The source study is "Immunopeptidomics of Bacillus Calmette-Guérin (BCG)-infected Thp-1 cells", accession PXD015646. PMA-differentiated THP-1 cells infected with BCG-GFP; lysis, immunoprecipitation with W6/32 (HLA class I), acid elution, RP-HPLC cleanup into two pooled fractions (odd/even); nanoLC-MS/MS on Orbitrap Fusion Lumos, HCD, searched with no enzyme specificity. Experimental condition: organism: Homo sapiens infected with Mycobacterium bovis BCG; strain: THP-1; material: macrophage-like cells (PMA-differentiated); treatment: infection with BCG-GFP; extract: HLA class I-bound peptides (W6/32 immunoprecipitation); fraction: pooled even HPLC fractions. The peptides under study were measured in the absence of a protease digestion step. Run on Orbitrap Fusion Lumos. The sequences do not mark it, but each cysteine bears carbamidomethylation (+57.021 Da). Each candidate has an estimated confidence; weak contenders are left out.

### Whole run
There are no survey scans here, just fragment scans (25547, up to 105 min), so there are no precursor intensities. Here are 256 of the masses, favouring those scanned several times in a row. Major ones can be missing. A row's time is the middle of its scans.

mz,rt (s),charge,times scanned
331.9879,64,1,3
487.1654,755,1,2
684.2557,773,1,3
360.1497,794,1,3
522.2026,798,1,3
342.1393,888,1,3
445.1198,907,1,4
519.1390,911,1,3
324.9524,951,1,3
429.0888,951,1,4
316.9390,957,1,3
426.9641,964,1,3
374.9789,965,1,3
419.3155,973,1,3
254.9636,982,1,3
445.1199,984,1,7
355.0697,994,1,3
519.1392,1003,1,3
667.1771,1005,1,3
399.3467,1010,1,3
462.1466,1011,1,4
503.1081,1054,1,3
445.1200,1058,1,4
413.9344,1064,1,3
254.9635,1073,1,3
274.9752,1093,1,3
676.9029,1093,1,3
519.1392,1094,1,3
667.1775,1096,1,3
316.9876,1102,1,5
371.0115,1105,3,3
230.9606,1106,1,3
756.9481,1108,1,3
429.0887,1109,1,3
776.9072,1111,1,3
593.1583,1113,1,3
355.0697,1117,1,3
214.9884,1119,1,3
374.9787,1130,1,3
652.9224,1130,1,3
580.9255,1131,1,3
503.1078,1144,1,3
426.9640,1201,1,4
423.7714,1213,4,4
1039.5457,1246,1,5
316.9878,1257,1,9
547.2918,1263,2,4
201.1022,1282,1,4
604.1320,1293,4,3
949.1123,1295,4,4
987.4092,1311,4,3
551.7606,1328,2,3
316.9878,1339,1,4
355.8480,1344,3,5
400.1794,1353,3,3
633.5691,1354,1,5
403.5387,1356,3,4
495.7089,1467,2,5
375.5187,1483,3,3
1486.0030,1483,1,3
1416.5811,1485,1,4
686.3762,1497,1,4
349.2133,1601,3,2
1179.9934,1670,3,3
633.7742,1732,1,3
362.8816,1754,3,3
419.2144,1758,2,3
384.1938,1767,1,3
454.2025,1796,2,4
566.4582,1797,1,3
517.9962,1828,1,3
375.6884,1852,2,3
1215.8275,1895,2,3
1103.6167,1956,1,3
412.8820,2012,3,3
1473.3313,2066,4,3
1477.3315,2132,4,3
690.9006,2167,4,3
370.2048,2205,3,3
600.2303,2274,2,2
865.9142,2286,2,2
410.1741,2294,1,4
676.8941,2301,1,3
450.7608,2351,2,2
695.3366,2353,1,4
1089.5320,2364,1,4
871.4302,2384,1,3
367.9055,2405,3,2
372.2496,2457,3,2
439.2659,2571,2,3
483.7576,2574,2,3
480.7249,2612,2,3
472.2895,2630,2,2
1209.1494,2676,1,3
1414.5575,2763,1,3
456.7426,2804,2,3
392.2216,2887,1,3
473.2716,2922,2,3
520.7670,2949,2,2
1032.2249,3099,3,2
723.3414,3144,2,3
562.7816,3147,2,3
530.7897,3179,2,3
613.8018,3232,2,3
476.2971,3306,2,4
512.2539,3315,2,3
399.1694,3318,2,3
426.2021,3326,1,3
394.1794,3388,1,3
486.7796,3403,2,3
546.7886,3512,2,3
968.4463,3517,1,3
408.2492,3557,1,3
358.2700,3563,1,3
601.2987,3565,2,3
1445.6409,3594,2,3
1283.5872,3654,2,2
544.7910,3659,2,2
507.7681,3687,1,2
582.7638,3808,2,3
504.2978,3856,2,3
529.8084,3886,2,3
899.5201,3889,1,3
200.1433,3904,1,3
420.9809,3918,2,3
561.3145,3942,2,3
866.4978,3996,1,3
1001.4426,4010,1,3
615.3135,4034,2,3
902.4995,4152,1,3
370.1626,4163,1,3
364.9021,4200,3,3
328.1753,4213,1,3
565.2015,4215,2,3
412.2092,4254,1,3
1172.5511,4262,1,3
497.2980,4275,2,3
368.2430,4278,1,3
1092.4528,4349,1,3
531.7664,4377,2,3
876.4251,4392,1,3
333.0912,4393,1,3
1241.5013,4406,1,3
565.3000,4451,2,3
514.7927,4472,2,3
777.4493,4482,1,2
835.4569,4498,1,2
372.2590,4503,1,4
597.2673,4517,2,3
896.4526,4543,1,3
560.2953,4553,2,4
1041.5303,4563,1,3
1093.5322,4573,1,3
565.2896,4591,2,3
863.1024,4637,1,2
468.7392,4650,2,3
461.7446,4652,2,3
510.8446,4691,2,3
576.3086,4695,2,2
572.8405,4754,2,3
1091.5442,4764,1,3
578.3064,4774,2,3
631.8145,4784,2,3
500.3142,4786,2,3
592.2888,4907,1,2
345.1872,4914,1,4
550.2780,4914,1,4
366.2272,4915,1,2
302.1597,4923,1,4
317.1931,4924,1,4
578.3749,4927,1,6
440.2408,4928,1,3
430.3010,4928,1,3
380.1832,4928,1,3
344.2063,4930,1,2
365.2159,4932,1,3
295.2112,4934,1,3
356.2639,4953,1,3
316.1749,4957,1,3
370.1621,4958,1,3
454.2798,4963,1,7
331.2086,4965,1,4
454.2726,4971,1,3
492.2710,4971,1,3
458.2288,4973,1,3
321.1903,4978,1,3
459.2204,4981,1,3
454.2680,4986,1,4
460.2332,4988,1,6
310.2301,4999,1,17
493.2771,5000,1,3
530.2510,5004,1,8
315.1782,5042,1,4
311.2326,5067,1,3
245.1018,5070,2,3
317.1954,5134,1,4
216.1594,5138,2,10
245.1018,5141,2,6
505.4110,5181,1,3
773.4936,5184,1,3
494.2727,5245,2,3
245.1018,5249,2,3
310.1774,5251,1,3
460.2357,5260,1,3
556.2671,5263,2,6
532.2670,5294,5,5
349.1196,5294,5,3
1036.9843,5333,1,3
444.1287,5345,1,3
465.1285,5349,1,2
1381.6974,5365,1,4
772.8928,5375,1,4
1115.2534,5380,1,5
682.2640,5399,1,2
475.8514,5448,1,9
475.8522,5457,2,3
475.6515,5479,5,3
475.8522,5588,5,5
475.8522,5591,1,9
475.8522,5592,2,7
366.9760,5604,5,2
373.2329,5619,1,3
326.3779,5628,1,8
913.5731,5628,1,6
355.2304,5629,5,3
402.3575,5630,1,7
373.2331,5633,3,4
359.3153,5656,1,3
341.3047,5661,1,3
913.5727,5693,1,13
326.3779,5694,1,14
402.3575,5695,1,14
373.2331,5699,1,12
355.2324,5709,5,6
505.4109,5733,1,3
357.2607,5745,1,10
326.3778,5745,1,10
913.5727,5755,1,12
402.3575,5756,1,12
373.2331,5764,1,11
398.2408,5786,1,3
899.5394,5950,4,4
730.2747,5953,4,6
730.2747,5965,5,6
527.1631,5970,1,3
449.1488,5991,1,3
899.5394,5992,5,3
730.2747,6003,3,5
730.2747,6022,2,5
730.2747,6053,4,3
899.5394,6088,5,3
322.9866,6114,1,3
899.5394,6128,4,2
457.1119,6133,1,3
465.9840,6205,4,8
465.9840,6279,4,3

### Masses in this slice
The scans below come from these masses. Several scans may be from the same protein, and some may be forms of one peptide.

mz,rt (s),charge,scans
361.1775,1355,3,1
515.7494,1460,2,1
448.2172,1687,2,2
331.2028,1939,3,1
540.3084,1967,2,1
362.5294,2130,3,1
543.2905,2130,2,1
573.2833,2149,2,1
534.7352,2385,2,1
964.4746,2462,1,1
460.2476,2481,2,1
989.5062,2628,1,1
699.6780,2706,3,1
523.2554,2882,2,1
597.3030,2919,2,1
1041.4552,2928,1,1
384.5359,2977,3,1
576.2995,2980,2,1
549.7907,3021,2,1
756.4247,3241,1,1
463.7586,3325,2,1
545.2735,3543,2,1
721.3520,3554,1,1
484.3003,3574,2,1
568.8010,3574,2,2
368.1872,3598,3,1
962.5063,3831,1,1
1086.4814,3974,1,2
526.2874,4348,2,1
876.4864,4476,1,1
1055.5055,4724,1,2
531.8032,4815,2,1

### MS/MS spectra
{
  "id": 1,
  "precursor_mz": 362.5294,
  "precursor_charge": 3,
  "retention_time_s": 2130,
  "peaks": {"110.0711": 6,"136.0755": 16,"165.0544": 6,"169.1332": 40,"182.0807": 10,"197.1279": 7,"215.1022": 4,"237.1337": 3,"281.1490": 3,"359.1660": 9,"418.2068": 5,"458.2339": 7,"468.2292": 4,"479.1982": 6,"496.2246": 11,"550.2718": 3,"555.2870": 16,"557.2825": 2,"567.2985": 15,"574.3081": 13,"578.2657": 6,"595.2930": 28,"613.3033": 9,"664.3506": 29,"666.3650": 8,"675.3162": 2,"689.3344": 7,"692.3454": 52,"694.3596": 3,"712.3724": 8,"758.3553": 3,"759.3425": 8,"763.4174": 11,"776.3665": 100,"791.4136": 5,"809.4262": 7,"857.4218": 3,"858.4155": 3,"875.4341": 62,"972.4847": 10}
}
Sequence: LPVSDRHVY [99%]
From: Zinc finger homeobox protein 3 (ZFHX3, Q15911, Homo sapiens)
Annotation: 182.0807 = y1, 281.1490 = y2, 418.2068 = y3, 574.3081 = y4, 689.3344 = y5, 776.3665 = y6, 875.4341 = y7, 972.4847 = y8, 557.2825 = y4-NH3, 758.3553 = y6-H2O, 759.3425 = y6-NH3, 857.4218 = y7-H2O, 858.4155 = y7-NH3, 169.1332 = int PV-CO, 197.1279 = int PV, 237.1337 = int HV, 359.1660 = int SDR, 458.2339 = int VSDR, 496.2246 = int SDRH, 555.2870 = int PVSDR, 692.3454 = int PVSDRH, 110.0711 = immonium H, 136.0755 = immonium Y

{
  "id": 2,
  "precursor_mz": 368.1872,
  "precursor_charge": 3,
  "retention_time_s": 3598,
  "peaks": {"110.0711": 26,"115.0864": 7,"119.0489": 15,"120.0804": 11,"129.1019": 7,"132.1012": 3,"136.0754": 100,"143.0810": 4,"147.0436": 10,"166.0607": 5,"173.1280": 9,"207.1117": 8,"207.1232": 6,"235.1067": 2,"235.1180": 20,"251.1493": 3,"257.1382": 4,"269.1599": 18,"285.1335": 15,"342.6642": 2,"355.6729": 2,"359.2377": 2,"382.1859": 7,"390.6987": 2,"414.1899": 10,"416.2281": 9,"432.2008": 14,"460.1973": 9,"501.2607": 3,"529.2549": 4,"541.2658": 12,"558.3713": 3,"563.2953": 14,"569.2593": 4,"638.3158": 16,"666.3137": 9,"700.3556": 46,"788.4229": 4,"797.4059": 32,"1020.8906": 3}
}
Sequence: YAAPHFFHL [99%]
From: AT-rich interactive domain-containing protein 5A (ARID5A, Q03989, Homo sapiens)
Annotation: 132.1012 = y1, 269.1599 = y2, 416.2281 = y3, 563.2953 = y4, 700.3556 = y5, 797.4059 = y6, 235.1067 = b2, 251.1493 = y2-H2O, 207.1117 = a2, 115.0864 = int AA-CO, 143.0810 = int AA, 207.1232 = int PH-CO, 235.1180 = int PH, 257.1382 = int HF-CO, 285.1335 = int HF, 382.1859 = int PHF, 432.2008 = int HFF, 529.2549 = int PHFF, 569.2593 = int HFFH, 666.3137 = int PHFFH, 110.0711 = immonium H, 120.0804 = immonium F, 136.0754 = immonium Y

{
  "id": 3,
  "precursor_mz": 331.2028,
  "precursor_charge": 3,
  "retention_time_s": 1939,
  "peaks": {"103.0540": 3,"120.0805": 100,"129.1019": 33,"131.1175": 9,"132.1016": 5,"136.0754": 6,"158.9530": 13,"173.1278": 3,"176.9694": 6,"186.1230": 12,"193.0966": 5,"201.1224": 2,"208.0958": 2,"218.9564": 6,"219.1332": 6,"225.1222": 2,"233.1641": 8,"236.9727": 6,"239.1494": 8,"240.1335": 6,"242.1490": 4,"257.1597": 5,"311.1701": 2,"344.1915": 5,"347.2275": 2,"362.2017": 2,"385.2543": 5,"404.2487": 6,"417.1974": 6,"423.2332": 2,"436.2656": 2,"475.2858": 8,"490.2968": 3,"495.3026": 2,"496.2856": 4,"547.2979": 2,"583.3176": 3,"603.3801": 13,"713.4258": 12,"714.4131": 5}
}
Sequence: FLQKAGKSL [99%]
From: 5-aminolevulinate synthase, non-specific, mitochondrial (ALAS1, P13196, Homo sapiens)
Annotation: 132.1016 = y1, 219.1332 = y2, 347.2275 = y3, 404.2487 = y4, 475.2858 = y5, 603.3801 = y6, 201.1224 = y2-H2O, 713.4258 = y7-H2O, 714.4131 = y7-NH3, 233.1641 = a2, 186.1230 = int GK, 242.1490 = int LQ, 257.1597 = int QK, 344.1915 = int AGKS, 385.2543 = int KAGK, 120.0805 = immonium F

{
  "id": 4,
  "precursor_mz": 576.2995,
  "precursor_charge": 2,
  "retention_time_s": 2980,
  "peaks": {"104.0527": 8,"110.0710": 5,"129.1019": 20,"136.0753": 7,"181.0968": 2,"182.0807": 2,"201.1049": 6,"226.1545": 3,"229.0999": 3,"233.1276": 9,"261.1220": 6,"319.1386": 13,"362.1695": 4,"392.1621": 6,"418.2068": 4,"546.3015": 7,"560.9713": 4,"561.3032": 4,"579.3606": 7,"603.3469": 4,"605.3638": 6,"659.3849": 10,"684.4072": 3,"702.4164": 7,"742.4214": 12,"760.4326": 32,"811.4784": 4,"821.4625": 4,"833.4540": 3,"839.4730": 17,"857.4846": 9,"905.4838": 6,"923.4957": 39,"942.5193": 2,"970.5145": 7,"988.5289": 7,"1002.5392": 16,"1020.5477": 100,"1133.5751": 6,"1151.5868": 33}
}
Sequence: MPYTLKVHY [99%]
From: Neutrophil cytosol factor 2 (NCF2, P19878, Homo sapiens)
Annotation: 182.0807 = y1, 319.1386 = y2, 418.2068 = y3, 546.3015 = y4, 659.3849 = y5, 760.4326 = y6, 923.4957 = y7, 1020.5477 = y8, 229.0999 = b2, 392.1621 = b3, 833.4540 = b7, 970.5145 = b8, 742.4214 = y6-H2O, 905.4838 = y7-H2O, 1002.5392 = y8-H2O, 201.1049 = a2, 942.5193 = a8, 1151.5868 = prec, 233.1276 = int PY-CO, 261.1220 = int PY, 362.1695 = int PYT, 603.3469 = int PYTLK, 702.4164 = int PYTLKV, 104.0527 = immonium M, 110.0710 = immonium H, 136.0753 = immonium Y

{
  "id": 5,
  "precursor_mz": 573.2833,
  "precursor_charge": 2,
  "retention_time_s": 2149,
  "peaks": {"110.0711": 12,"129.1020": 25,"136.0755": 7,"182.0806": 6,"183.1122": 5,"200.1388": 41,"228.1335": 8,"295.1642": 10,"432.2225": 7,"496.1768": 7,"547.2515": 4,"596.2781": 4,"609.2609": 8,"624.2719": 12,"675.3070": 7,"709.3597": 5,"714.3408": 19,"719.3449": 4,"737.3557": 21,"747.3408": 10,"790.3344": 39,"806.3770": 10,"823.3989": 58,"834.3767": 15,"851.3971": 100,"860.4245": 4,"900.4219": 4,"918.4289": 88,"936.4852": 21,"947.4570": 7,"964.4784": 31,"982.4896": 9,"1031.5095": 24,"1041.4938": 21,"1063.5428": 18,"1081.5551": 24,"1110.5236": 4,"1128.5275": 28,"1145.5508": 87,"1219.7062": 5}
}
Sequence: NLKDQDHLY [99%]
From: F-box only protein 30 (FBXO30, Q8TB52, Homo sapiens)
Annotation: 182.0806 = y1, 295.1642 = y2, 432.2225 = y3, 547.2515 = y4, 675.3070 = y5, 790.3344 = y6, 918.4289 = y7, 1031.5095 = y8, 228.1335 = b2, 714.3408 = b6, 851.3971 = b7, 964.4784 = b8, 900.4219 = y7-H2O, 834.3767 = b7-NH3, 947.4570 = b8-NH3, 200.1388 = a2, 823.3989 = a7, 936.4852 = a8, 1145.5508 = prec, 496.1768 = int DQDH, 110.0711 = immonium H, 136.0755 = immonium Y

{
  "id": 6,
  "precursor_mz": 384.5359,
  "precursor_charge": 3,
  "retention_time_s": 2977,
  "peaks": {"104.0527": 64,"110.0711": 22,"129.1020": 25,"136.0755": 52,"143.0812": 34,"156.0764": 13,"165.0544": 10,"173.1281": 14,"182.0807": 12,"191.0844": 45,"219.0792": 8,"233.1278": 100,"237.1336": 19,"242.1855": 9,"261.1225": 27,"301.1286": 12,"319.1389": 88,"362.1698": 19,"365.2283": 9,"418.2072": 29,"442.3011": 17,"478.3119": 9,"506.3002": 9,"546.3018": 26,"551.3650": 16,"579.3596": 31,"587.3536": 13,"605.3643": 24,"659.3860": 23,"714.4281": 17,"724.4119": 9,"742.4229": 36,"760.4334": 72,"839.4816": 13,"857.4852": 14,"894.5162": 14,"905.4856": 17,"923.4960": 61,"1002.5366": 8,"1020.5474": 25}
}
Same neutral mass as scan 4, in a different charge state and at about the same time. Shared peaks include that scan's y1, y2, y3, y4, y5, y6, y7 and y8.
Sequence: MPYTLKVHY [99%]
From: Neutrophil cytosol factor 2 (NCF2, P19878, Homo sapiens)
Annotation: 182.0807 = y1, 319.1389 = y2, 418.2072 = y3, 546.3018 = y4, 659.3860 = y5, 760.4334 = y6, 923.4960 = y7, 1020.5474 = y8, 301.1286 = y2-H2O, 742.4229 = y6-H2O, 905.4856 = y7-H2O, 1002.5366 = y8-H2O, 233.1278 = int PY-CO, 237.1336 = int VH, 242.1855 = int LK, 261.1225 = int PY, 362.1698 = int PYT, 365.2283 = int KVH, 442.3011 = int TLKV, 478.3119 = int LKVH, 104.0527 = immonium M, 110.0711 = immonium H, 136.0755 = immonium Y

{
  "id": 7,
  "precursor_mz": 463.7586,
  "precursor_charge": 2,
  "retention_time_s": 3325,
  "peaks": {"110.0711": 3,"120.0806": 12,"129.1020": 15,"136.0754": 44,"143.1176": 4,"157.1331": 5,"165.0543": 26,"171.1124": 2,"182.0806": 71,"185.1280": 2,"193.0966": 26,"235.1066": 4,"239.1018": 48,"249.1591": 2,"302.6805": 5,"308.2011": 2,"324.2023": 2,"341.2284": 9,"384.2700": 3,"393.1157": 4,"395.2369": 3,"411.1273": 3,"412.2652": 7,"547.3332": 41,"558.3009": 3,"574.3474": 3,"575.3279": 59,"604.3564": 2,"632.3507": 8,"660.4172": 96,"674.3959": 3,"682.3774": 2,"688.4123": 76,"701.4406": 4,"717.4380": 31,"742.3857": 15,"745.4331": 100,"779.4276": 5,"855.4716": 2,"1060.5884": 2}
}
Sequence: ALRAYLGY [99%]
From: CCAAT/enhancer-binding protein beta (CEBPB, P17676, Homo sapiens)
Annotation: 182.0806 = y1, 239.1018 = y2, 742.3857 = y6, 855.4716 = y7, 185.1280 = b2, 341.2284 = b3, 412.2652 = b4, 575.3279 = b5, 688.4123 = b6, 745.4331 = b7, 324.2023 = b3-NH3, 395.2369 = b4-NH3, 558.3009 = b5-NH3, 157.1331 = a2, 384.2700 = a4, 547.3332 = a5, 660.4172 = a6, 717.4380 = a7, 143.1176 = int LG-CO, 171.1124 = int LG, 235.1066 = int AY, 136.0754 = immonium Y

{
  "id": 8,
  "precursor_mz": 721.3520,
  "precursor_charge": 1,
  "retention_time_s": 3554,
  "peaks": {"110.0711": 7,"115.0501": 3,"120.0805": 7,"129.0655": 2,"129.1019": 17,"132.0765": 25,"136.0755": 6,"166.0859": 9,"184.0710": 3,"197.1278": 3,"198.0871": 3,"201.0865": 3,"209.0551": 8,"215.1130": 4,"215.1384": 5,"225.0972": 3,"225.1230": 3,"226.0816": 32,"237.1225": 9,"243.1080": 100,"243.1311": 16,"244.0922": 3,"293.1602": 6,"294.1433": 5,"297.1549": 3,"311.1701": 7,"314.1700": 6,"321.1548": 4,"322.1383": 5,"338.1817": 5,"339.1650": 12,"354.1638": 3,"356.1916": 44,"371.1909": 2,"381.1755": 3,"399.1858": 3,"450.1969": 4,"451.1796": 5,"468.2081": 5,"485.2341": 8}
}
Sequence: TAPSAGAF [90%]
From: Tat (Twin-arginine translocation) pathway signal sequence containing protein (DQP58_05140, A0A329KV53, Mycobacterium colombiense)
Annotation: 166.0859 = y1, 237.1225 = y2, 294.1433 = y3, 485.2341 = b6, 339.1650 = b4-H2O, 120.0805 = immonium F

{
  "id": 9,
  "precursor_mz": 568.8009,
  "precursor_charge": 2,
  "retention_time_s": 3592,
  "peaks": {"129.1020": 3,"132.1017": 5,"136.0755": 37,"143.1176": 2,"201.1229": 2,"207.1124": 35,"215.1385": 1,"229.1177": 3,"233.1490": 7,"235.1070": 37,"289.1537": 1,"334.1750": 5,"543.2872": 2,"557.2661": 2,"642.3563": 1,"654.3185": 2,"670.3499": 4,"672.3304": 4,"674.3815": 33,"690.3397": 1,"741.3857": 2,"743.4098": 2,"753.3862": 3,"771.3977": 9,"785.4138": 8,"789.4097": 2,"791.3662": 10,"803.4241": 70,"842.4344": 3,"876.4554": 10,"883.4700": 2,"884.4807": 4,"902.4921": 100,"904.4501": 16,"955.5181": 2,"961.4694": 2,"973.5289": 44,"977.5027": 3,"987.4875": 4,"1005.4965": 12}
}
Sequence: YAVEGRDLTL [99%]
From: Translocon-associated protein subunit beta (SSR2, P43308, Homo sapiens)
Annotation: 132.1017 = y1, 233.1490 = y2, 674.3815 = y6, 803.4241 = y7, 902.4921 = y8, 973.5289 = y9, 235.1070 = b2, 334.1750 = b3, 791.3662 = b7, 904.4501 = b8, 1005.4965 = b9, 215.1385 = y2-H2O, 785.4138 = y7-H2O, 884.4807 = y8-H2O, 955.5181 = y9-H2O, 987.4875 = b9-H2O, 207.1124 = a2, 876.4554 = a8, 977.5027 = a9, 201.1229 = int VE-CO, 229.1177 = int VE, 136.0755 = immonium Y

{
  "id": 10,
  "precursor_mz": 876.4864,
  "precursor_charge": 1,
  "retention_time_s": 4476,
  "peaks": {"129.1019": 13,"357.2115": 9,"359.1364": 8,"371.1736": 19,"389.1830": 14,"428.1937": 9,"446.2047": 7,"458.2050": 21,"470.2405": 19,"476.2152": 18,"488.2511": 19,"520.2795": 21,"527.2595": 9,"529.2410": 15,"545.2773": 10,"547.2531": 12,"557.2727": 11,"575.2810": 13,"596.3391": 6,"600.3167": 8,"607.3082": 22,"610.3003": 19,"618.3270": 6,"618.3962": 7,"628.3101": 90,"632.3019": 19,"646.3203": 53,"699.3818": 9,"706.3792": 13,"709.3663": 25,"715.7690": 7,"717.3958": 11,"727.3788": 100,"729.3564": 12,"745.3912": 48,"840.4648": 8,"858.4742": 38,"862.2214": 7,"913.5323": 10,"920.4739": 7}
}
Sequence: VAVSMGTVL [99%]
From: Protein mono-ADP-ribosyltransferase PARP14 (PARP14, Q460N5, Homo sapiens)
Annotation: 520.2795 = y5, 607.3082 = y6, 706.3792 = y7, 357.2115 = b4, 488.2511 = b5, 545.2773 = b6, 646.3203 = b7, 745.3912 = b8, 470.2405 = b5-H2O, 527.2595 = b6-H2O, 628.3101 = b7-H2O, 727.3788 = b8-H2O, 618.3270 = a7, 717.3958 = a8, 858.4742 = prec-H2O, 389.1830 = int AVSM

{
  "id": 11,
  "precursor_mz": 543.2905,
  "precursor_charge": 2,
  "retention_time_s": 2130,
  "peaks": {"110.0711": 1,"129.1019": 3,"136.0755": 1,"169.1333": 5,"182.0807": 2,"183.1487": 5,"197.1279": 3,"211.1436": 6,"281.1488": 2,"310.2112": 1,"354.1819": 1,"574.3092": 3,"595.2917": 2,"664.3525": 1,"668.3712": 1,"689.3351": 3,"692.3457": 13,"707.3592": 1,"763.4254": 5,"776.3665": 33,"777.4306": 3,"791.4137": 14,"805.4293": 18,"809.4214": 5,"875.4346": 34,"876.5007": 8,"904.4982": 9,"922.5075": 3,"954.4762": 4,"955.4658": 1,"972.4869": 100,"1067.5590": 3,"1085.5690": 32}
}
The same neutral mass as scan 1, in a different charge state and at about the same time. Recurring here: that scan's y1, y2, y4, y5, y6, y7 and y8.
Sequence: LPVSDRHVY [99%]
From: Zinc finger homeobox protein 3 (ZFHX3, Q15911, Homo sapiens)
Annotation: 182.0807 = y1, 281.1488 = y2, 574.3092 = y4, 689.3351 = y5, 776.3665 = y6, 875.4346 = y7, 972.4869 = y8, 211.1436 = b2, 310.2112 = b3, 668.3712 = b6, 805.4293 = b7, 904.4982 = b8, 954.4762 = y8-H2O, 955.4658 = y8-NH3, 183.1487 = a2, 777.4306 = a7, 876.5007 = a8, 1085.5690 = prec, 169.1333 = int PV-CO, 197.1279 = int PV, 692.3457 = int PVSDRH, 110.0711 = immonium H, 136.0755 = immonium Y

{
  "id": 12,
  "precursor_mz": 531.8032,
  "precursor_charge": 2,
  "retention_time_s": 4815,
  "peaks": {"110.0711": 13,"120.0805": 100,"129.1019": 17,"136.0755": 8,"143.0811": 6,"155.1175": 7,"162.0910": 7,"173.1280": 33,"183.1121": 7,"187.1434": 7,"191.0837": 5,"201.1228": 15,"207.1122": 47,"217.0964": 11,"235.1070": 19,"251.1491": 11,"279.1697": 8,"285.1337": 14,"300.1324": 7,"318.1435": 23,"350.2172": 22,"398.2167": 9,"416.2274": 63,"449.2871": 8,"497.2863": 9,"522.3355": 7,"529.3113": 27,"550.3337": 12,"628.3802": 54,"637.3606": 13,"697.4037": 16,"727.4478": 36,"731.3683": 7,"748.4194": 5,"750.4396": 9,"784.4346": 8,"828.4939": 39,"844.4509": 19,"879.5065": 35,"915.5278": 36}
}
Sequence: FSTVVIHFL [99%]
From: 3-hydroxy-3-methylglutaryl-coenzyme A reductase (HMGCR, P04035, Homo sapiens)
Annotation: 279.1697 = y2, 416.2274 = y3, 529.3113 = y4, 628.3802 = y5, 727.4478 = y6, 828.4939 = y7, 915.5278 = y8, 235.1070 = b2, 784.4346 = b7, 398.2167 = y3-H2O, 217.0964 = b2-H2O, 318.1435 = b3-H2O, 207.1122 = a2, 173.1280 = int TV-CO, 183.1121 = int TV-H2O, 201.1228 = int TV, 251.1491 = int IH, 285.1337 = int HF, 350.2172 = int VIH, 449.2871 = int VVIH, 497.2863 = int VIHF, 110.0711 = immonium H, 120.0805 = immonium F

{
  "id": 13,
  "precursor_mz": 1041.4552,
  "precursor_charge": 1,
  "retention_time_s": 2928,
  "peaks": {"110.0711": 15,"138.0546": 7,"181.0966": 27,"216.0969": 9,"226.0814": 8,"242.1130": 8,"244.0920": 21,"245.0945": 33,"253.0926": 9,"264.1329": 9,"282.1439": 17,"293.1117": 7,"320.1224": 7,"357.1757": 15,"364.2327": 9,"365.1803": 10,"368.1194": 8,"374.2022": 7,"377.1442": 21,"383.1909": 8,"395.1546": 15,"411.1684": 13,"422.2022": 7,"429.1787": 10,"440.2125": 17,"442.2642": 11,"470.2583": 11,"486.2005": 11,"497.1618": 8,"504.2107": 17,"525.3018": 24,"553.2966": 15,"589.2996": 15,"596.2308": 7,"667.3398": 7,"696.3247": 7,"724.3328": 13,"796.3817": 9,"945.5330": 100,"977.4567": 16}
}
Sequence: M[Oxidation]PTTGINEY [90%]
From: Guanine nucleotide-binding protein subunit alpha-15 (GNA15, P30679, Homo sapiens)
Annotation: 696.3247 = y6, 245.0945 = b2, 504.2107 = b5, 293.1117 = y2-H2O, 181.0966 = b2-CH4SO, 282.1439 = b3-CH4SO, 383.1909 = b4-CH4SO, 429.1787 = b4-H2O, 440.2125 = b5-CH4SO, 486.2005 = b5-H2O, 553.2966 = b6-CH4SO, 667.3398 = b7-CH4SO, 796.3817 = b8-CH4SO, 977.4567 = prec-CH4SO

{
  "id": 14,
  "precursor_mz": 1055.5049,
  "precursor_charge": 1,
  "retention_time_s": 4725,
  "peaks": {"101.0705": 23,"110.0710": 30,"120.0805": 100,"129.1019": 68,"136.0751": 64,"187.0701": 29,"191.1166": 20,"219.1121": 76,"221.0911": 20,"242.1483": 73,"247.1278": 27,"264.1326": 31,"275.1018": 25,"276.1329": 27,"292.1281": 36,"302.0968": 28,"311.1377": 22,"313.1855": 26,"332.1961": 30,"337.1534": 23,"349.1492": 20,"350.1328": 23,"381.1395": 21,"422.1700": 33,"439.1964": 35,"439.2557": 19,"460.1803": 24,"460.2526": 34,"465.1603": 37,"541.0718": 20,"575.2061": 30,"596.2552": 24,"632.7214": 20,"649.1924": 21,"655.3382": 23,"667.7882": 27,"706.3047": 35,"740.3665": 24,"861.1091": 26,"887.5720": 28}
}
Sequence: FAIQYGEDL [95%]
From: GPN-loop GTPase 3 (GPN3, Q9UHW5, Homo sapiens)
Annotation: 247.1278 = y2, 596.2552 = y5, 219.1121 = b2, 332.1961 = b3, 460.2526 = b4, 706.3047 = y6-H2O, 191.1166 = a2, 302.0968 = int GED, 313.1855 = int AIQ, 349.1492 = int QYG, 350.1328 = int YGE, 465.1603 = int YGED, 101.0705 = immonium Q, 120.0805 = immonium F, 136.0751 = immonium Y

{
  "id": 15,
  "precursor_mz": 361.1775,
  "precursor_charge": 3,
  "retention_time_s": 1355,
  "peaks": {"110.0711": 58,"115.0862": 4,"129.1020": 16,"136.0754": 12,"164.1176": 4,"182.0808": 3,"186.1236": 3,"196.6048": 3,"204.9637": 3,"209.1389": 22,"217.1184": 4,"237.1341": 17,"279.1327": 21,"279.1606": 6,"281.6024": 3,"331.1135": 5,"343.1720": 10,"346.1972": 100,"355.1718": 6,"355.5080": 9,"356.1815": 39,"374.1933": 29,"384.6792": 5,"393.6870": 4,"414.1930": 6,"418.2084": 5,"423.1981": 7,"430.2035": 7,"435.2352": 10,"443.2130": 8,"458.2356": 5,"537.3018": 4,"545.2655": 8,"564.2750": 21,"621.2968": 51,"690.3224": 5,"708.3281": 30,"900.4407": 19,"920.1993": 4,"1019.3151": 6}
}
Sequence: HVHSGERPY [99%]
From: Zinc finger protein 358 (ZNF358, Q9NW07, Homo sapiens)
Annotation: 182.0808 = y1, 279.1327 = y2, 435.2352 = y3, 564.2750 = y4, 621.2968 = y5, 708.3281 = y6, 423.1981 = y7++, 237.1341 = b2, 374.1933 = b3, 900.4407 = b8, 418.2084 = y3-NH3, 690.3224 = y6-H2O, 414.1930 = y7-H2O++, 356.1815 = b3-H2O, 443.2130 = b4-H2O, 393.6870 = b7-NH3++, 209.1389 = a2, 346.1972 = a3, 355.1718 = prec-H2O+++, 343.1720 = int GER, 430.2035 = int SGER, 110.0711 = immonium H, 136.0754 = immonium Y

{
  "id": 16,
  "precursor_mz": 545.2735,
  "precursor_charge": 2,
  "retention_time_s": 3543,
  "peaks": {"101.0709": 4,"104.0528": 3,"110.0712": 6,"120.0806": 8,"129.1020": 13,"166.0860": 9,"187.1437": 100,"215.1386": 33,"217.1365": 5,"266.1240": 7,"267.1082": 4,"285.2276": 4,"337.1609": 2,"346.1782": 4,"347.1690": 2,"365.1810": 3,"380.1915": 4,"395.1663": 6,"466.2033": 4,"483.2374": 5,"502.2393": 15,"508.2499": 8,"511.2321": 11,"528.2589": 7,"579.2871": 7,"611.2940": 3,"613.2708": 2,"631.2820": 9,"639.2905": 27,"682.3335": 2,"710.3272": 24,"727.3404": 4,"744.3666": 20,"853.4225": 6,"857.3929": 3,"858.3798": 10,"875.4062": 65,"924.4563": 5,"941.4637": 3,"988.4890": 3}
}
Sequence: TLMLEHQAF [99%]
From: Transformation/transcription domain-associated protein (TRRAP, Q9Y4A5, Homo sapiens)
Annotation: 166.0860 = y1, 365.1810 = y3, 502.2393 = y4, 631.2820 = y5, 744.3666 = y6, 875.4062 = y7, 988.4890 = y8, 215.1386 = b2, 346.1782 = b3, 853.4225 = b7, 924.4563 = b8, 347.1690 = y3-H2O, 613.2708 = y5-H2O, 727.3404 = y6-NH3, 857.3929 = y7-H2O, 858.3798 = y7-NH3, 187.1437 = a2, 266.1240 = int HQ, 267.1082 = int EH, 337.1609 = int HQA, 380.1915 = int LEH, 395.1663 = int EHQ, 466.2033 = int EHQA, 508.2499 = int LEHQ, 511.2321 = int MLEH, 101.0709 = immonium Q, 104.0528 = immonium M, 110.0712 = immonium H, 120.0806 = immonium F

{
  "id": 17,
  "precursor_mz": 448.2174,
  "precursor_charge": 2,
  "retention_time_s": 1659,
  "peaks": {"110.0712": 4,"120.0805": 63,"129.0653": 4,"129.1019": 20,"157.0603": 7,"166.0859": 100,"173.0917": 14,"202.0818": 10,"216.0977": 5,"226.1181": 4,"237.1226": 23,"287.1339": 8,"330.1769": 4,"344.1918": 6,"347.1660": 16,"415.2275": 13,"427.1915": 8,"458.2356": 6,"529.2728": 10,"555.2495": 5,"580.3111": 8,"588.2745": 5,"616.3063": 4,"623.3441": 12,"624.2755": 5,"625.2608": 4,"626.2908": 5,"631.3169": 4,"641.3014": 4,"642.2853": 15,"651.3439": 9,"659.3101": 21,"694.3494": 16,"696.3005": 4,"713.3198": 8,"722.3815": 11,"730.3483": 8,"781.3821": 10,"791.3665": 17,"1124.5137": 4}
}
Sequence: NSNKSGAAF [99%]
From: Zinc finger protein 302 (ZNF302, Q9NR11, Homo sapiens) (or a close relative)
Annotation: 166.0859 = y1, 237.1226 = y2, 580.3111 = y6, 694.3494 = y7, 781.3821 = y8, 202.0818 = b2, 588.2745 = b6, 659.3101 = b7, 730.3483 = b8, 427.1915 = b4-NH3, 641.3014 = b7-H2O, 642.2853 = b7-NH3, 713.3198 = b8-NH3, 631.3169 = a7, 129.0653 = int GA, 216.0977 = int SGA, 287.1339 = int SGAA, 330.1769 = int SNK, 344.1918 = int KSGA, 120.0805 = immonium F

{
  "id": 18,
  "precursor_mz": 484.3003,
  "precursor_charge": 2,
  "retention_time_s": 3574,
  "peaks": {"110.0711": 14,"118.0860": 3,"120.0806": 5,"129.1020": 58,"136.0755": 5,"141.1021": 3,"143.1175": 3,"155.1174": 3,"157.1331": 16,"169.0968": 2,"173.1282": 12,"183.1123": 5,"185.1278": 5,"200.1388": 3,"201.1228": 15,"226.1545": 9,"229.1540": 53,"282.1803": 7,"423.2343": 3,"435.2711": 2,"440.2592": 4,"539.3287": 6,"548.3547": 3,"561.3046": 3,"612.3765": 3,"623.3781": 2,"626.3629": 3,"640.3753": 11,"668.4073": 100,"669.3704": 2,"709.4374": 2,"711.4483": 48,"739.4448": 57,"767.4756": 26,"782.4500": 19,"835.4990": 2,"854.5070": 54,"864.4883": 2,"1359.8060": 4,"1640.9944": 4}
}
Sequence: LSVPRSVPL [99%]
From: Peptidyl-prolyl cis-trans isomerase F, mitochondrial (PPIF, P30405, Homo sapiens)
Annotation: 229.1540 = y2, 668.4073 = y6, 767.4756 = y7, 854.5070 = y8, 201.1228 = b2, 640.3753 = b6, 739.4448 = b7, 183.1123 = b2-H2O, 282.1803 = b3-H2O, 173.1282 = a2, 612.3765 = a6, 711.4483 = a7, 440.2592 = int SVPR

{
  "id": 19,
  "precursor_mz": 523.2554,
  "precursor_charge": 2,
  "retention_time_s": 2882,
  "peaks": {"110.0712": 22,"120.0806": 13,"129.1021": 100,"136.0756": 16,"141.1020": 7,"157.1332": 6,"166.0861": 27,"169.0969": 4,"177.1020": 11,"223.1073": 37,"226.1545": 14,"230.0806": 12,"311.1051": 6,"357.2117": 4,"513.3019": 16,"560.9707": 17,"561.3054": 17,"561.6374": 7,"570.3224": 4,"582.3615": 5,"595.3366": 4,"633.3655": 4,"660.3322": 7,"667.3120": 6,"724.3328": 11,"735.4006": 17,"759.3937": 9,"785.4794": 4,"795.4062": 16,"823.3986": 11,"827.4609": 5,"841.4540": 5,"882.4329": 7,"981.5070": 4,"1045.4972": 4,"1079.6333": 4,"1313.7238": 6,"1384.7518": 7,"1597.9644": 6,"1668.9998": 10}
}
Sequence: YM[Oxidation]KEVGVGF [99%]
From: Fatty acid-binding protein, adipocyte (FABP4, P15090, Homo sapiens)
Annotation: 166.0861 = y1, 223.1073 = y2, 735.4006 = y7, 882.4329 = y8, 311.1051 = b2, 667.3120 = b5, 724.3328 = b6, 823.3986 = b7, 660.3322 = b6-CH4SO, 795.4062 = a7, 1045.4972 = prec, 357.2117 = int KEV, 120.0806 = immonium F, 136.0756 = immonium Y

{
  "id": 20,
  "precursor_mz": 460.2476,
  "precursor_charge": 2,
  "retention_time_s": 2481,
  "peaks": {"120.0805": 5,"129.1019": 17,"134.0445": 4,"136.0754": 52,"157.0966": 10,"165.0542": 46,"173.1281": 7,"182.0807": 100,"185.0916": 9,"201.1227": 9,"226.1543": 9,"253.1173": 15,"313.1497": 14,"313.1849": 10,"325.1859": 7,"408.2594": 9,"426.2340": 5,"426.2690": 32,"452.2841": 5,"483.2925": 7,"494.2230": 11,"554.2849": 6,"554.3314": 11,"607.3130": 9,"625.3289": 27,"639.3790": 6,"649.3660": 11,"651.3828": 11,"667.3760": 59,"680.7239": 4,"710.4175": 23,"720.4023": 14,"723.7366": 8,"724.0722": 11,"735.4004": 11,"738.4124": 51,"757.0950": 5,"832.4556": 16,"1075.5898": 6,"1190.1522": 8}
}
Sequence: SPKLPSGAY [99%]
From: Chromodomain-helicase-DNA-binding protein 3 (CHD3, Q12873, Homo sapiens)
Annotation: 182.0807 = y1, 253.1173 = y2, 494.2230 = y5, 607.3130 = y6, 735.4004 = y7, 832.4556 = y8, 185.0916 = b2, 313.1849 = b3, 426.2690 = b4, 667.3760 = b7, 738.4124 = b8, 408.2594 = b4-H2O, 649.3660 = b7-H2O, 325.1859 = b7-H2O++, 720.4023 = b8-H2O, 157.0966 = a2, 639.3790 = a7, 710.4175 = a8, 226.1543 = int PK, 313.1497 = int PSGA, 136.0754 = immonium Y

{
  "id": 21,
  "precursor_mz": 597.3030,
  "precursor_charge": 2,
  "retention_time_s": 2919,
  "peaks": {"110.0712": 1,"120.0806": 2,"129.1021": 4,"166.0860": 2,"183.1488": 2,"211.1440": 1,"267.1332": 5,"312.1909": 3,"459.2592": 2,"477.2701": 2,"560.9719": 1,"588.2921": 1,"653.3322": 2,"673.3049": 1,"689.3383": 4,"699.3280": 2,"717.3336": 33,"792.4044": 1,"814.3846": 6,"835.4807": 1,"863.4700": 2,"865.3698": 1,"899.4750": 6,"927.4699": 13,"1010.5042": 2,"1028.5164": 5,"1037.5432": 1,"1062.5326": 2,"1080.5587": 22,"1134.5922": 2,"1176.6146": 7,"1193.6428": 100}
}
Sequence: M[Oxidation]PRSTQPLTF [90%]
From: Protein Tob1 (TOB1, P50616, Homo sapiens)
Annotation: 166.0860 = y1, 267.1332 = y2, 477.2701 = y4, 717.3336 = b6, 814.3846 = b7, 927.4699 = b8, 1028.5164 = b9, 459.2592 = y4-H2O, 653.3322 = b6-CH4SO, 699.3280 = b6-H2O, 863.4700 = b8-CH4SO, 1010.5042 = b9-H2O, 689.3383 = a6, 899.4750 = a8, 588.2921 = prec-H2O++, 312.1909 = int PLT, 120.0806 = immonium F

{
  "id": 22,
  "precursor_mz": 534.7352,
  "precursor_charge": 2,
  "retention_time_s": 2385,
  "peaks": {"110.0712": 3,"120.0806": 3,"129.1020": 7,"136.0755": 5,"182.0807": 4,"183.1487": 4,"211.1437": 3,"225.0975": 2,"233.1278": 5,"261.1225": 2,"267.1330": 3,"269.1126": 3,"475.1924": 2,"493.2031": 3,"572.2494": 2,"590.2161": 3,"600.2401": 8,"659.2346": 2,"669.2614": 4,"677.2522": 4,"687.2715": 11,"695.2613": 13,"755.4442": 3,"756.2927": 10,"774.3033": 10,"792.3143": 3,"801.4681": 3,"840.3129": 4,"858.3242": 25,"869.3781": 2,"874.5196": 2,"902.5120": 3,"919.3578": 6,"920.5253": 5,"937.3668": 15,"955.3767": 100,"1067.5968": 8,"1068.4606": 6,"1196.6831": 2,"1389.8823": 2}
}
Sequence: IPYSDHSSY [99%]
From: 5' exonuclease Apollo (DCLRE1B, Q9H816, Homo sapiens)
Annotation: 182.0807 = y1, 269.1126 = y2, 493.2031 = y4, 695.2613 = y6, 858.3242 = y7, 955.3767 = y8, 211.1437 = b2, 475.1924 = y4-H2O, 590.2161 = y5-H2O, 677.2522 = y6-H2O, 840.3129 = y7-H2O, 937.3668 = y8-H2O, 869.3781 = b8-H2O, 183.1487 = a2, 1068.4606 = prec, 225.0975 = int HS, 233.1278 = int PY-CO, 261.1225 = int PY, 600.2401 = int PYSDH, 687.2715 = int PYSDHS, 110.0712 = immonium H, 136.0755 = immonium Y

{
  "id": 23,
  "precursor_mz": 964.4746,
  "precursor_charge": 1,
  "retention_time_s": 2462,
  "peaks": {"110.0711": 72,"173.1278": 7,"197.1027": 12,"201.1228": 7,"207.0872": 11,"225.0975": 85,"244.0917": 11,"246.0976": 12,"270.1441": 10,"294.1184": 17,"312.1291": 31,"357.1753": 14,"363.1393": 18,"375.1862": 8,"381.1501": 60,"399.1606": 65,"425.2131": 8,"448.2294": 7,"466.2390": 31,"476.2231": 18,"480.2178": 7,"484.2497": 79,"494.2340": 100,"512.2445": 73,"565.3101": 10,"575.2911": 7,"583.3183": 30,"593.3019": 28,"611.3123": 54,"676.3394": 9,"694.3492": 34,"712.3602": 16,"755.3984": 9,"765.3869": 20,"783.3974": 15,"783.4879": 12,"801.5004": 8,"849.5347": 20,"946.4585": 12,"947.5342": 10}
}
Sequence: HSSSIVTAY [99%]
From: Transformation/transcription domain-associated protein (TRRAP, Q9Y4A5, Homo sapiens)
Annotation: 225.0975 = b2, 312.1291 = b3, 399.1606 = b4, 512.2445 = b5, 611.3123 = b6, 712.3602 = b7, 783.3974 = b8, 381.1501 = b4-H2O, 494.2340 = b5-H2O, 593.3019 = b6-H2O, 694.3492 = b7-H2O, 765.3869 = b8-H2O, 197.1027 = a2, 484.2497 = a5, 583.3183 = a6, 755.3984 = a8, 946.4585 = prec-H2O, 173.1278 = int SI-CO, 201.1228 = int SI, 375.1862 = int SSSI, 110.0711 = immonium H

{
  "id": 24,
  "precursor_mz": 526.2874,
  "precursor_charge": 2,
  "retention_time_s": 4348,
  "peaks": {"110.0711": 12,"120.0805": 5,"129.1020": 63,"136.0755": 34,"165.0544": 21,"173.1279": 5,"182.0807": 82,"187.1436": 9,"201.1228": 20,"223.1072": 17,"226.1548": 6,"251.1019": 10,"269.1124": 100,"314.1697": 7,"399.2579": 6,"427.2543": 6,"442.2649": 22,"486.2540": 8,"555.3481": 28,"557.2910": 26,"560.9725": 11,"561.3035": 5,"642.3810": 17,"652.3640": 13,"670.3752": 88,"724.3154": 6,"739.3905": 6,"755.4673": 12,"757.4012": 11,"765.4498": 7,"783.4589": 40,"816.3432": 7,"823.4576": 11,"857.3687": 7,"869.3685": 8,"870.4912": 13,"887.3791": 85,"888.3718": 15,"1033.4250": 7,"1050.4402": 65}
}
Sequence: DLKEALISY [99%]
From: Sorting nexin-4 (SNX4, O95219, Homo sapiens)
Annotation: 182.0807 = y1, 269.1124 = y2, 823.4576 = y7, 486.2540 = b4, 557.2910 = b5, 670.3752 = b6, 783.4589 = b7, 870.4912 = b8, 251.1019 = y2-H2O, 652.3640 = b6-H2O, 765.4498 = b7-H2O, 201.1228 = a2, 642.3810 = a6, 755.4673 = a7, 314.1697 = int EAL, 427.2543 = int EALI, 442.2649 = int LKEA, 136.0755 = immonium Y

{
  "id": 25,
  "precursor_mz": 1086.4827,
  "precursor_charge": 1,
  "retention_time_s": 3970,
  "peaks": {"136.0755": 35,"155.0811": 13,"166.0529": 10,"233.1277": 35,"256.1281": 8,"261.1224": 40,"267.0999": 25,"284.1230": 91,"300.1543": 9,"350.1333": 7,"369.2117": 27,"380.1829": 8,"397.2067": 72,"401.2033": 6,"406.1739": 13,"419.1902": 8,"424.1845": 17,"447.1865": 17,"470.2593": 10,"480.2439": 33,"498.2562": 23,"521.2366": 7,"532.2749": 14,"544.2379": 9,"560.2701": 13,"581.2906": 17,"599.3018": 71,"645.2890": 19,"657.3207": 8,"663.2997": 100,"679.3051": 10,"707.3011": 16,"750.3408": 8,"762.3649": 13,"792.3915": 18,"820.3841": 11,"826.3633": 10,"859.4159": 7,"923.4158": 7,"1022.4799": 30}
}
Sequence: YPYPGELTM[Oxidation] [99%]
From: PR domain zinc finger protein 1 (PRDM1, O75626, Homo sapiens)
Annotation: 166.0529 = y1, 267.0999 = y2, 380.1829 = y3, 663.2997 = y6, 826.3633 = y7, 923.4158 = y8, 261.1224 = b2, 424.1845 = b3, 521.2366 = b4, 707.3011 = b6, 820.3841 = b7, 599.3018 = y6-CH4SO, 645.2890 = y6-H2O, 762.3649 = y7-CH4SO, 859.4159 = y8-CH4SO, 233.1277 = a2, 679.3051 = a6, 792.3915 = a7, 1022.4799 = prec-CH4SO, 284.1230 = int PGE, 300.1543 = int GEL, 397.2067 = int PGEL, 401.2033 = int GELT, 447.1865 = int YPGE, 498.2562 = int PGELT, 544.2379 = int PYPGE, 657.3207 = int PYPGEL, 136.0755 = immonium Y

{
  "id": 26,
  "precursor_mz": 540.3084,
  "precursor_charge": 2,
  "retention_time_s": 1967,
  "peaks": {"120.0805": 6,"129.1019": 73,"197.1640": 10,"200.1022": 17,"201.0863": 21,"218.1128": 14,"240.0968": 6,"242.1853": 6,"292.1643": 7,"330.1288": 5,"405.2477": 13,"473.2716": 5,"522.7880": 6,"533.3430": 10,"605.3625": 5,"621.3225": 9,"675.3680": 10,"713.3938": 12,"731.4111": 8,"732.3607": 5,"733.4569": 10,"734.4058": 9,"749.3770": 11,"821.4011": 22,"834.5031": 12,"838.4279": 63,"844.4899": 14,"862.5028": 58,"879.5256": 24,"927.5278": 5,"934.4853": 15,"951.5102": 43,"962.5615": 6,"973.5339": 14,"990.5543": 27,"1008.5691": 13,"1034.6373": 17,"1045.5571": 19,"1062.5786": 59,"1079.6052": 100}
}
Sequence: KLYKSLEQA [99%]
From: Interactor protein for cytohesin exchange factors 1 (IPCEF1, Q8WWN9, Homo sapiens) (or a close relative)
Annotation: 218.1128 = y2, 675.3680 = y6, 838.4279 = y7, 951.5102 = y8, 242.1853 = b2, 405.2477 = b3, 533.3430 = b4, 733.4569 = b6, 862.5028 = b7, 990.5543 = b8, 200.1022 = y2-H2O, 201.0863 = y2-NH3, 330.1288 = y3-NH3, 821.4011 = y7-NH3, 934.4853 = y8-NH3, 844.4899 = b7-H2O, 973.5339 = b8-NH3, 834.5031 = a7, 962.5615 = a8, 1079.6052 = prec, 292.1643 = int YK

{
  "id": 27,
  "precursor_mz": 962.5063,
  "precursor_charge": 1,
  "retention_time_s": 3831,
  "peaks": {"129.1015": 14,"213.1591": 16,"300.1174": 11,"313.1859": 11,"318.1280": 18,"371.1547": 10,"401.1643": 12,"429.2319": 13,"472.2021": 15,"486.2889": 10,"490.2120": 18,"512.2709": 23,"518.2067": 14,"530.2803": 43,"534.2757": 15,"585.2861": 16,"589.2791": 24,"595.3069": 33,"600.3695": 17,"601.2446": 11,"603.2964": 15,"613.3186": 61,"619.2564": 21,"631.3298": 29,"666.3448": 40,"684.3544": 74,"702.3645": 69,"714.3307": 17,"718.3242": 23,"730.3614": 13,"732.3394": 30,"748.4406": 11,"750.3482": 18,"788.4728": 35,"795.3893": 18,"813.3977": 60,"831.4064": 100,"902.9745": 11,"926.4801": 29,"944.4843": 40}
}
Sequence: VLTDTTAEL [99%]
From: Glyoxylate reductase/hydroxypyruvate reductase (GRHPR, Q9UBQ7, Homo sapiens)
Annotation: 534.2757 = y5, 750.3482 = y7, 213.1591 = b2, 429.2319 = b4, 530.2803 = b5, 631.3298 = b6, 702.3645 = b7, 831.4064 = b8, 732.3394 = y7-H2O, 512.2709 = b5-H2O, 613.3186 = b6-H2O, 684.3544 = b7-H2O, 813.3977 = b8-H2O, 944.4843 = prec-H2O, 300.1174 = int TDT-H2O, 318.1280 = int TDT

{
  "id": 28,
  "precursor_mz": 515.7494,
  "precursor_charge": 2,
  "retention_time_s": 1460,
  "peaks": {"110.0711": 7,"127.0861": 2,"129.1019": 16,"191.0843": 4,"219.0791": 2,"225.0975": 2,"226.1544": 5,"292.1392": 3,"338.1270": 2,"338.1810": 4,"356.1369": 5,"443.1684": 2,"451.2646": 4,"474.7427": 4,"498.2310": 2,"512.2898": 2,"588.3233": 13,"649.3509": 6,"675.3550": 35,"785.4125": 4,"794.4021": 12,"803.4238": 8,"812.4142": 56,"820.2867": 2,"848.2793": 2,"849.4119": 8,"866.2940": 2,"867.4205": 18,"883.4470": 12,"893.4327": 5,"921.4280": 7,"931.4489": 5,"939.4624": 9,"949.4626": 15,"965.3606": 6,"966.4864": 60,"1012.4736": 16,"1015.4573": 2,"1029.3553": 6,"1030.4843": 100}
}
Sequence: M[Oxidation]AHSHLRY [99%]
From: Nonsense-mediated mRNA decay factor SMG9 (SMG9, Q9H0W8, Homo sapiens)
Annotation: 338.1810 = y2, 451.2646 = y3, 588.3233 = y4, 675.3550 = y5, 812.4142 = y6, 883.4470 = y7, 219.0791 = b2, 356.1369 = b3, 443.1684 = b4, 849.4119 = b7, 794.4021 = y6-H2O, 292.1392 = b3-CH4SO, 338.1270 = b3-H2O, 785.4125 = b7-CH4SO, 191.0843 = a2, 1030.4843 = prec, 110.0711 = immonium H

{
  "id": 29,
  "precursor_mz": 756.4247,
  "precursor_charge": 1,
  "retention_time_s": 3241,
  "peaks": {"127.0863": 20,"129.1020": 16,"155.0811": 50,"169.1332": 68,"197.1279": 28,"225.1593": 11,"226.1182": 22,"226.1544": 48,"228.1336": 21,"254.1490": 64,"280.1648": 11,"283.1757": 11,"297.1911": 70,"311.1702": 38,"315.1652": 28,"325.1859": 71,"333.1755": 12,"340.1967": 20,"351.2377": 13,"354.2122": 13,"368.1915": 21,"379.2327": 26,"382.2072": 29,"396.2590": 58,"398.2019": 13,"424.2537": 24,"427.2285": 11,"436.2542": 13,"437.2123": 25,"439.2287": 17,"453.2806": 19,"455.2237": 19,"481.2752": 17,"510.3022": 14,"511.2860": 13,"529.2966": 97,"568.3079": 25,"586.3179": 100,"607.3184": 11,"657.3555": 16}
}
Sequence: VAGPVGGSL [85%] / VQPVSGAV [15%]
More than one sequence is compatible with the scan.
From: CMRF35-like molecule 6 (CD300C, Q08708, Homo sapiens) (or a close relative)
Annotation, assuming the first: 333.1755 = y4, 529.2966 = y6, 586.3179 = y7, 657.3555 = y8, 228.1336 = b3, 325.1859 = b4, 424.2537 = b5, 481.2752 = b6, 315.1652 = y4-H2O, 511.2860 = y6-H2O, 568.3079 = y7-H2O, 607.3184 = b8-H2O, 297.1911 = a4, 396.2590 = a5, 453.2806 = a6, 226.1182 = int AGP, 254.1490 = int GPV, 311.1702 = int GPVG, 398.2019 = int PVGGS

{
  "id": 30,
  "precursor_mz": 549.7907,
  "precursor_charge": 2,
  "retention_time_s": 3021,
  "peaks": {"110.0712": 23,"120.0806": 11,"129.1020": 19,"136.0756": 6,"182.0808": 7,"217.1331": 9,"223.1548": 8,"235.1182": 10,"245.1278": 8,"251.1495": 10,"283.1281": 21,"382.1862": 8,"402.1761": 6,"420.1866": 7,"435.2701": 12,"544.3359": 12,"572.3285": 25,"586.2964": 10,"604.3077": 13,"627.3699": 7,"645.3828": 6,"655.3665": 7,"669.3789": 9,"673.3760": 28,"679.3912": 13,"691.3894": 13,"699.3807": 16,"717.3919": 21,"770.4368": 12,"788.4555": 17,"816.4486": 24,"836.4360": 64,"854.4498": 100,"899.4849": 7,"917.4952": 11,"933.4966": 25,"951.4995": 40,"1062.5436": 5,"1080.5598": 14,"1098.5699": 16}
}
Sequence: FPHLLAHTY [99%]
From: Serine/threonine-protein kinase/endoribonuclease IRE1 (ERN1, O75460, Homo sapiens)
Annotation: 182.0808 = y1, 283.1281 = y2, 420.1866 = y3, 604.3077 = y5, 717.3919 = y6, 854.4498 = y7, 951.4995 = y8, 245.1278 = b2, 382.1862 = b3, 679.3912 = b6, 816.4486 = b7, 917.4952 = b8, 402.1761 = y3-H2O, 586.2964 = y5-H2O, 699.3807 = y6-H2O, 836.4360 = y7-H2O, 933.4966 = y8-H2O, 899.4849 = b8-H2O, 217.1331 = a2, 788.4555 = a7, 1098.5699 = prec, 223.1548 = int HL-CO, 235.1182 = int PH, 251.1495 = int HL, 435.2701 = int HLLA, 669.3789 = int PHLLAH, 110.0712 = immonium H, 120.0806 = immonium F, 136.0756 = immonium Y

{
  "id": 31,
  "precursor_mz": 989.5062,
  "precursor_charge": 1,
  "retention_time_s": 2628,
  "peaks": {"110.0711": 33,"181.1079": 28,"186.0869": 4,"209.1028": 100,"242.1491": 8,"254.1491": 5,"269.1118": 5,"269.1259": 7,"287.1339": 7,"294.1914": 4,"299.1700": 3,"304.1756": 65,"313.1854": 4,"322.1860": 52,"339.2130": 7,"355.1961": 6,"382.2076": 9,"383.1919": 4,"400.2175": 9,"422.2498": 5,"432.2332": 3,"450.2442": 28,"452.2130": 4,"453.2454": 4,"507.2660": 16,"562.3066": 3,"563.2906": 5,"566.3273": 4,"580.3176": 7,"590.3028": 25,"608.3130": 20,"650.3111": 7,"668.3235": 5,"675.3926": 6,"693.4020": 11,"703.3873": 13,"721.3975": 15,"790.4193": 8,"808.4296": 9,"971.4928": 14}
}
Sequence: HAIQGTLSY [99%]
From: Neurogenic locus notch homolog protein 2 (NOTCH2, Q04721, Homo sapiens)
Annotation: 269.1118 = y2, 668.3235 = y6, 209.1028 = b2, 322.1860 = b3, 450.2442 = b4, 507.2660 = b5, 608.3130 = b6, 721.3975 = b7, 808.4296 = b8, 650.3111 = y6-H2O, 432.2332 = b4-H2O, 590.3028 = b6-H2O, 703.3873 = b7-H2O, 790.4193 = b8-H2O, 181.1079 = a2, 294.1914 = a3, 422.2498 = a4, 580.3176 = a6, 693.4020 = a7, 971.4928 = prec-H2O, 186.0869 = int QG, 242.1491 = int IQ, 269.1259 = int QGT-H2O, 287.1339 = int QGT, 299.1700 = int IQG, 313.1854 = int AIQ, 400.2175 = int IQGT, 110.0711 = immonium H

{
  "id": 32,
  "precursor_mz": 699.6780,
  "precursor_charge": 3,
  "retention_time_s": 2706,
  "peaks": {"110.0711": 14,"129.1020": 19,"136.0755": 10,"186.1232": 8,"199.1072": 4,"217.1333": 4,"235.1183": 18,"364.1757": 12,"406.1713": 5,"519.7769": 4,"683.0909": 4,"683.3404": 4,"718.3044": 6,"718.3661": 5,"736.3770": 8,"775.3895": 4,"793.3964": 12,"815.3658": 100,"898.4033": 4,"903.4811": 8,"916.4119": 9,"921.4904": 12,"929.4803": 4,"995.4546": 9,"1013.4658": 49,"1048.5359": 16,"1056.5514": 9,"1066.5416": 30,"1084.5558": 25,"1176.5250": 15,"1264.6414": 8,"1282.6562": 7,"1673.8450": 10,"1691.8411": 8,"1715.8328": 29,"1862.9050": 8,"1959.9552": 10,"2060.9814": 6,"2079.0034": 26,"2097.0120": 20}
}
Sequence: HPFPASVGKYPTPPSQHSY [99%]
From: Neurogenic locus notch homolog protein 2 (NOTCH2, Q04721, Homo sapiens)
Annotation: 406.1713 = y3, 815.3658 = y7, 916.4119 = y8, 1013.4658 = y9, 1176.5250 = y10, 1715.8328 = y16, 1862.9050 = y17, 1959.9552 = y18, 235.1183 = b2, 736.3770 = b7, 793.3964 = b8, 921.4904 = b9, 1084.5558 = b10, 1282.6562 = b12, 1691.8411 = b16, 898.4033 = y8-H2O, 995.4546 = y9-H2O, 364.1757 = b3-H2O, 718.3661 = b7-H2O, 775.3895 = b8-H2O, 903.4811 = b9-H2O, 1066.5416 = b10-H2O, 1264.6414 = b12-H2O, 1673.8450 = b16-H2O, 2097.0120 = prec, 186.1232 = int GK, 199.1072 = int PT, 110.0711 = immonium H, 136.0755 = immonium Y

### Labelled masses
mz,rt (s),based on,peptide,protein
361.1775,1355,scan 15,HVHSGERPY,ZNF358
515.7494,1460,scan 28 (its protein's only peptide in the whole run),M[Oxidation]AHSHLRY,SMG9 (rests on one peptide)
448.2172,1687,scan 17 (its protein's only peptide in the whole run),NSNKSGAAF,ZNF302 (or a close relative) (rests on one peptide)
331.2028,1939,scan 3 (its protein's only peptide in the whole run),FLQKAGKSL,ALAS1 (rests on one peptide)
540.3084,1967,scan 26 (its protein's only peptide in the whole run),KLYKSLEQA,IPCEF1 (or a close relative) (rests on one peptide)
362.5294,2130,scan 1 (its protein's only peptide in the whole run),LPVSDRHVY,ZFHX3 (rests on one peptide)
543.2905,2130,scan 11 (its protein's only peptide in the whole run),LPVSDRHVY,ZFHX3 (rests on one peptide)
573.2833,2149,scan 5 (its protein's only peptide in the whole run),NLKDQDHLY,FBXO30 (rests on one peptide)
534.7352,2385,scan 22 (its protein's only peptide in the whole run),IPYSDHSSY,DCLRE1B (rests on one peptide)
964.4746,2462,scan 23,HSSSIVTAY,TRRAP
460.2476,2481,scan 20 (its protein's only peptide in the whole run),SPKLPSGAY,CHD3 (rests on one peptide)
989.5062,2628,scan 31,HAIQGTLSY,NOTCH2
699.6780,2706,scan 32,HPFPASVGKYPTPPSQHSY,NOTCH2
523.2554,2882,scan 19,YM[Oxidation]KEVGVGF,FABP4
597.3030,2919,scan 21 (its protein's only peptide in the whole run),M[Oxidation]PRSTQPLTF,TOB1 (rests on one peptide)
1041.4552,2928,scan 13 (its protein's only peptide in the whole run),M[Oxidation]PTTGINEY,GNA15 (rests on one peptide)
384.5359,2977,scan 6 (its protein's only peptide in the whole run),MPYTLKVHY,NCF2 (rests on one peptide)
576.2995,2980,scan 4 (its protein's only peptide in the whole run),MPYTLKVHY,NCF2 (rests on one peptide)
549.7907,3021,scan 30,FPHLLAHTY,ERN1
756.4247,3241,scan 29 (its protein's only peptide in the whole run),VAGPVGGSL,CD300C (or a close relative) (rests on one peptide)
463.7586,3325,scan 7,ALRAYLGY,CEBPB
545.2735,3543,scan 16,TLMLEHQAF,TRRAP
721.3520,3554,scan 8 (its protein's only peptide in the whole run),TAPSAGAF,Tat (Twin-arginine translocation) pathway signal sequence containing protein (A0A329KV53) (rests on one peptide)
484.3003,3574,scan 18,LSVPRSVPL,PPIF
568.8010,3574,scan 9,YAVEGRDLTL,SSR2
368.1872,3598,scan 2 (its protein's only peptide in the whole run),YAAPHFFHL,ARID5A (rests on one peptide)
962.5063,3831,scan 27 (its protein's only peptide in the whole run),VLTDTTAEL,GRHPR (rests on one peptide)
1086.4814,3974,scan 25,YPYPGELTM[Oxidation],PRDM1
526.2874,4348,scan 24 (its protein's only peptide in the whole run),DLKEALISY,SNX4 (rests on one peptide)
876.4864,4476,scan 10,VAVSMGTVL,PARP14
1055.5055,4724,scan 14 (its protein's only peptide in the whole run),FAIQYGEDL,GPN3 (rests on one peptide)
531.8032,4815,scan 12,FSTVVIHFL,HMGCR

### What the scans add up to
- Scans 16 and 23: 2 peptides of Transformation/transcription domain-associated protein (TRRAP, Q9Y4A5, Homo sapiens). These scans cover residues 2707-2715 and 3009-3017 of its 3859 residues.
- Scans 31 and 32: 2 peptides of Neurogenic locus notch homolog protein 2 (NOTCH2, Q04721, Homo sapiens). These scans cover residues 1653-1661 and 2374-2392 of its 2471 residues.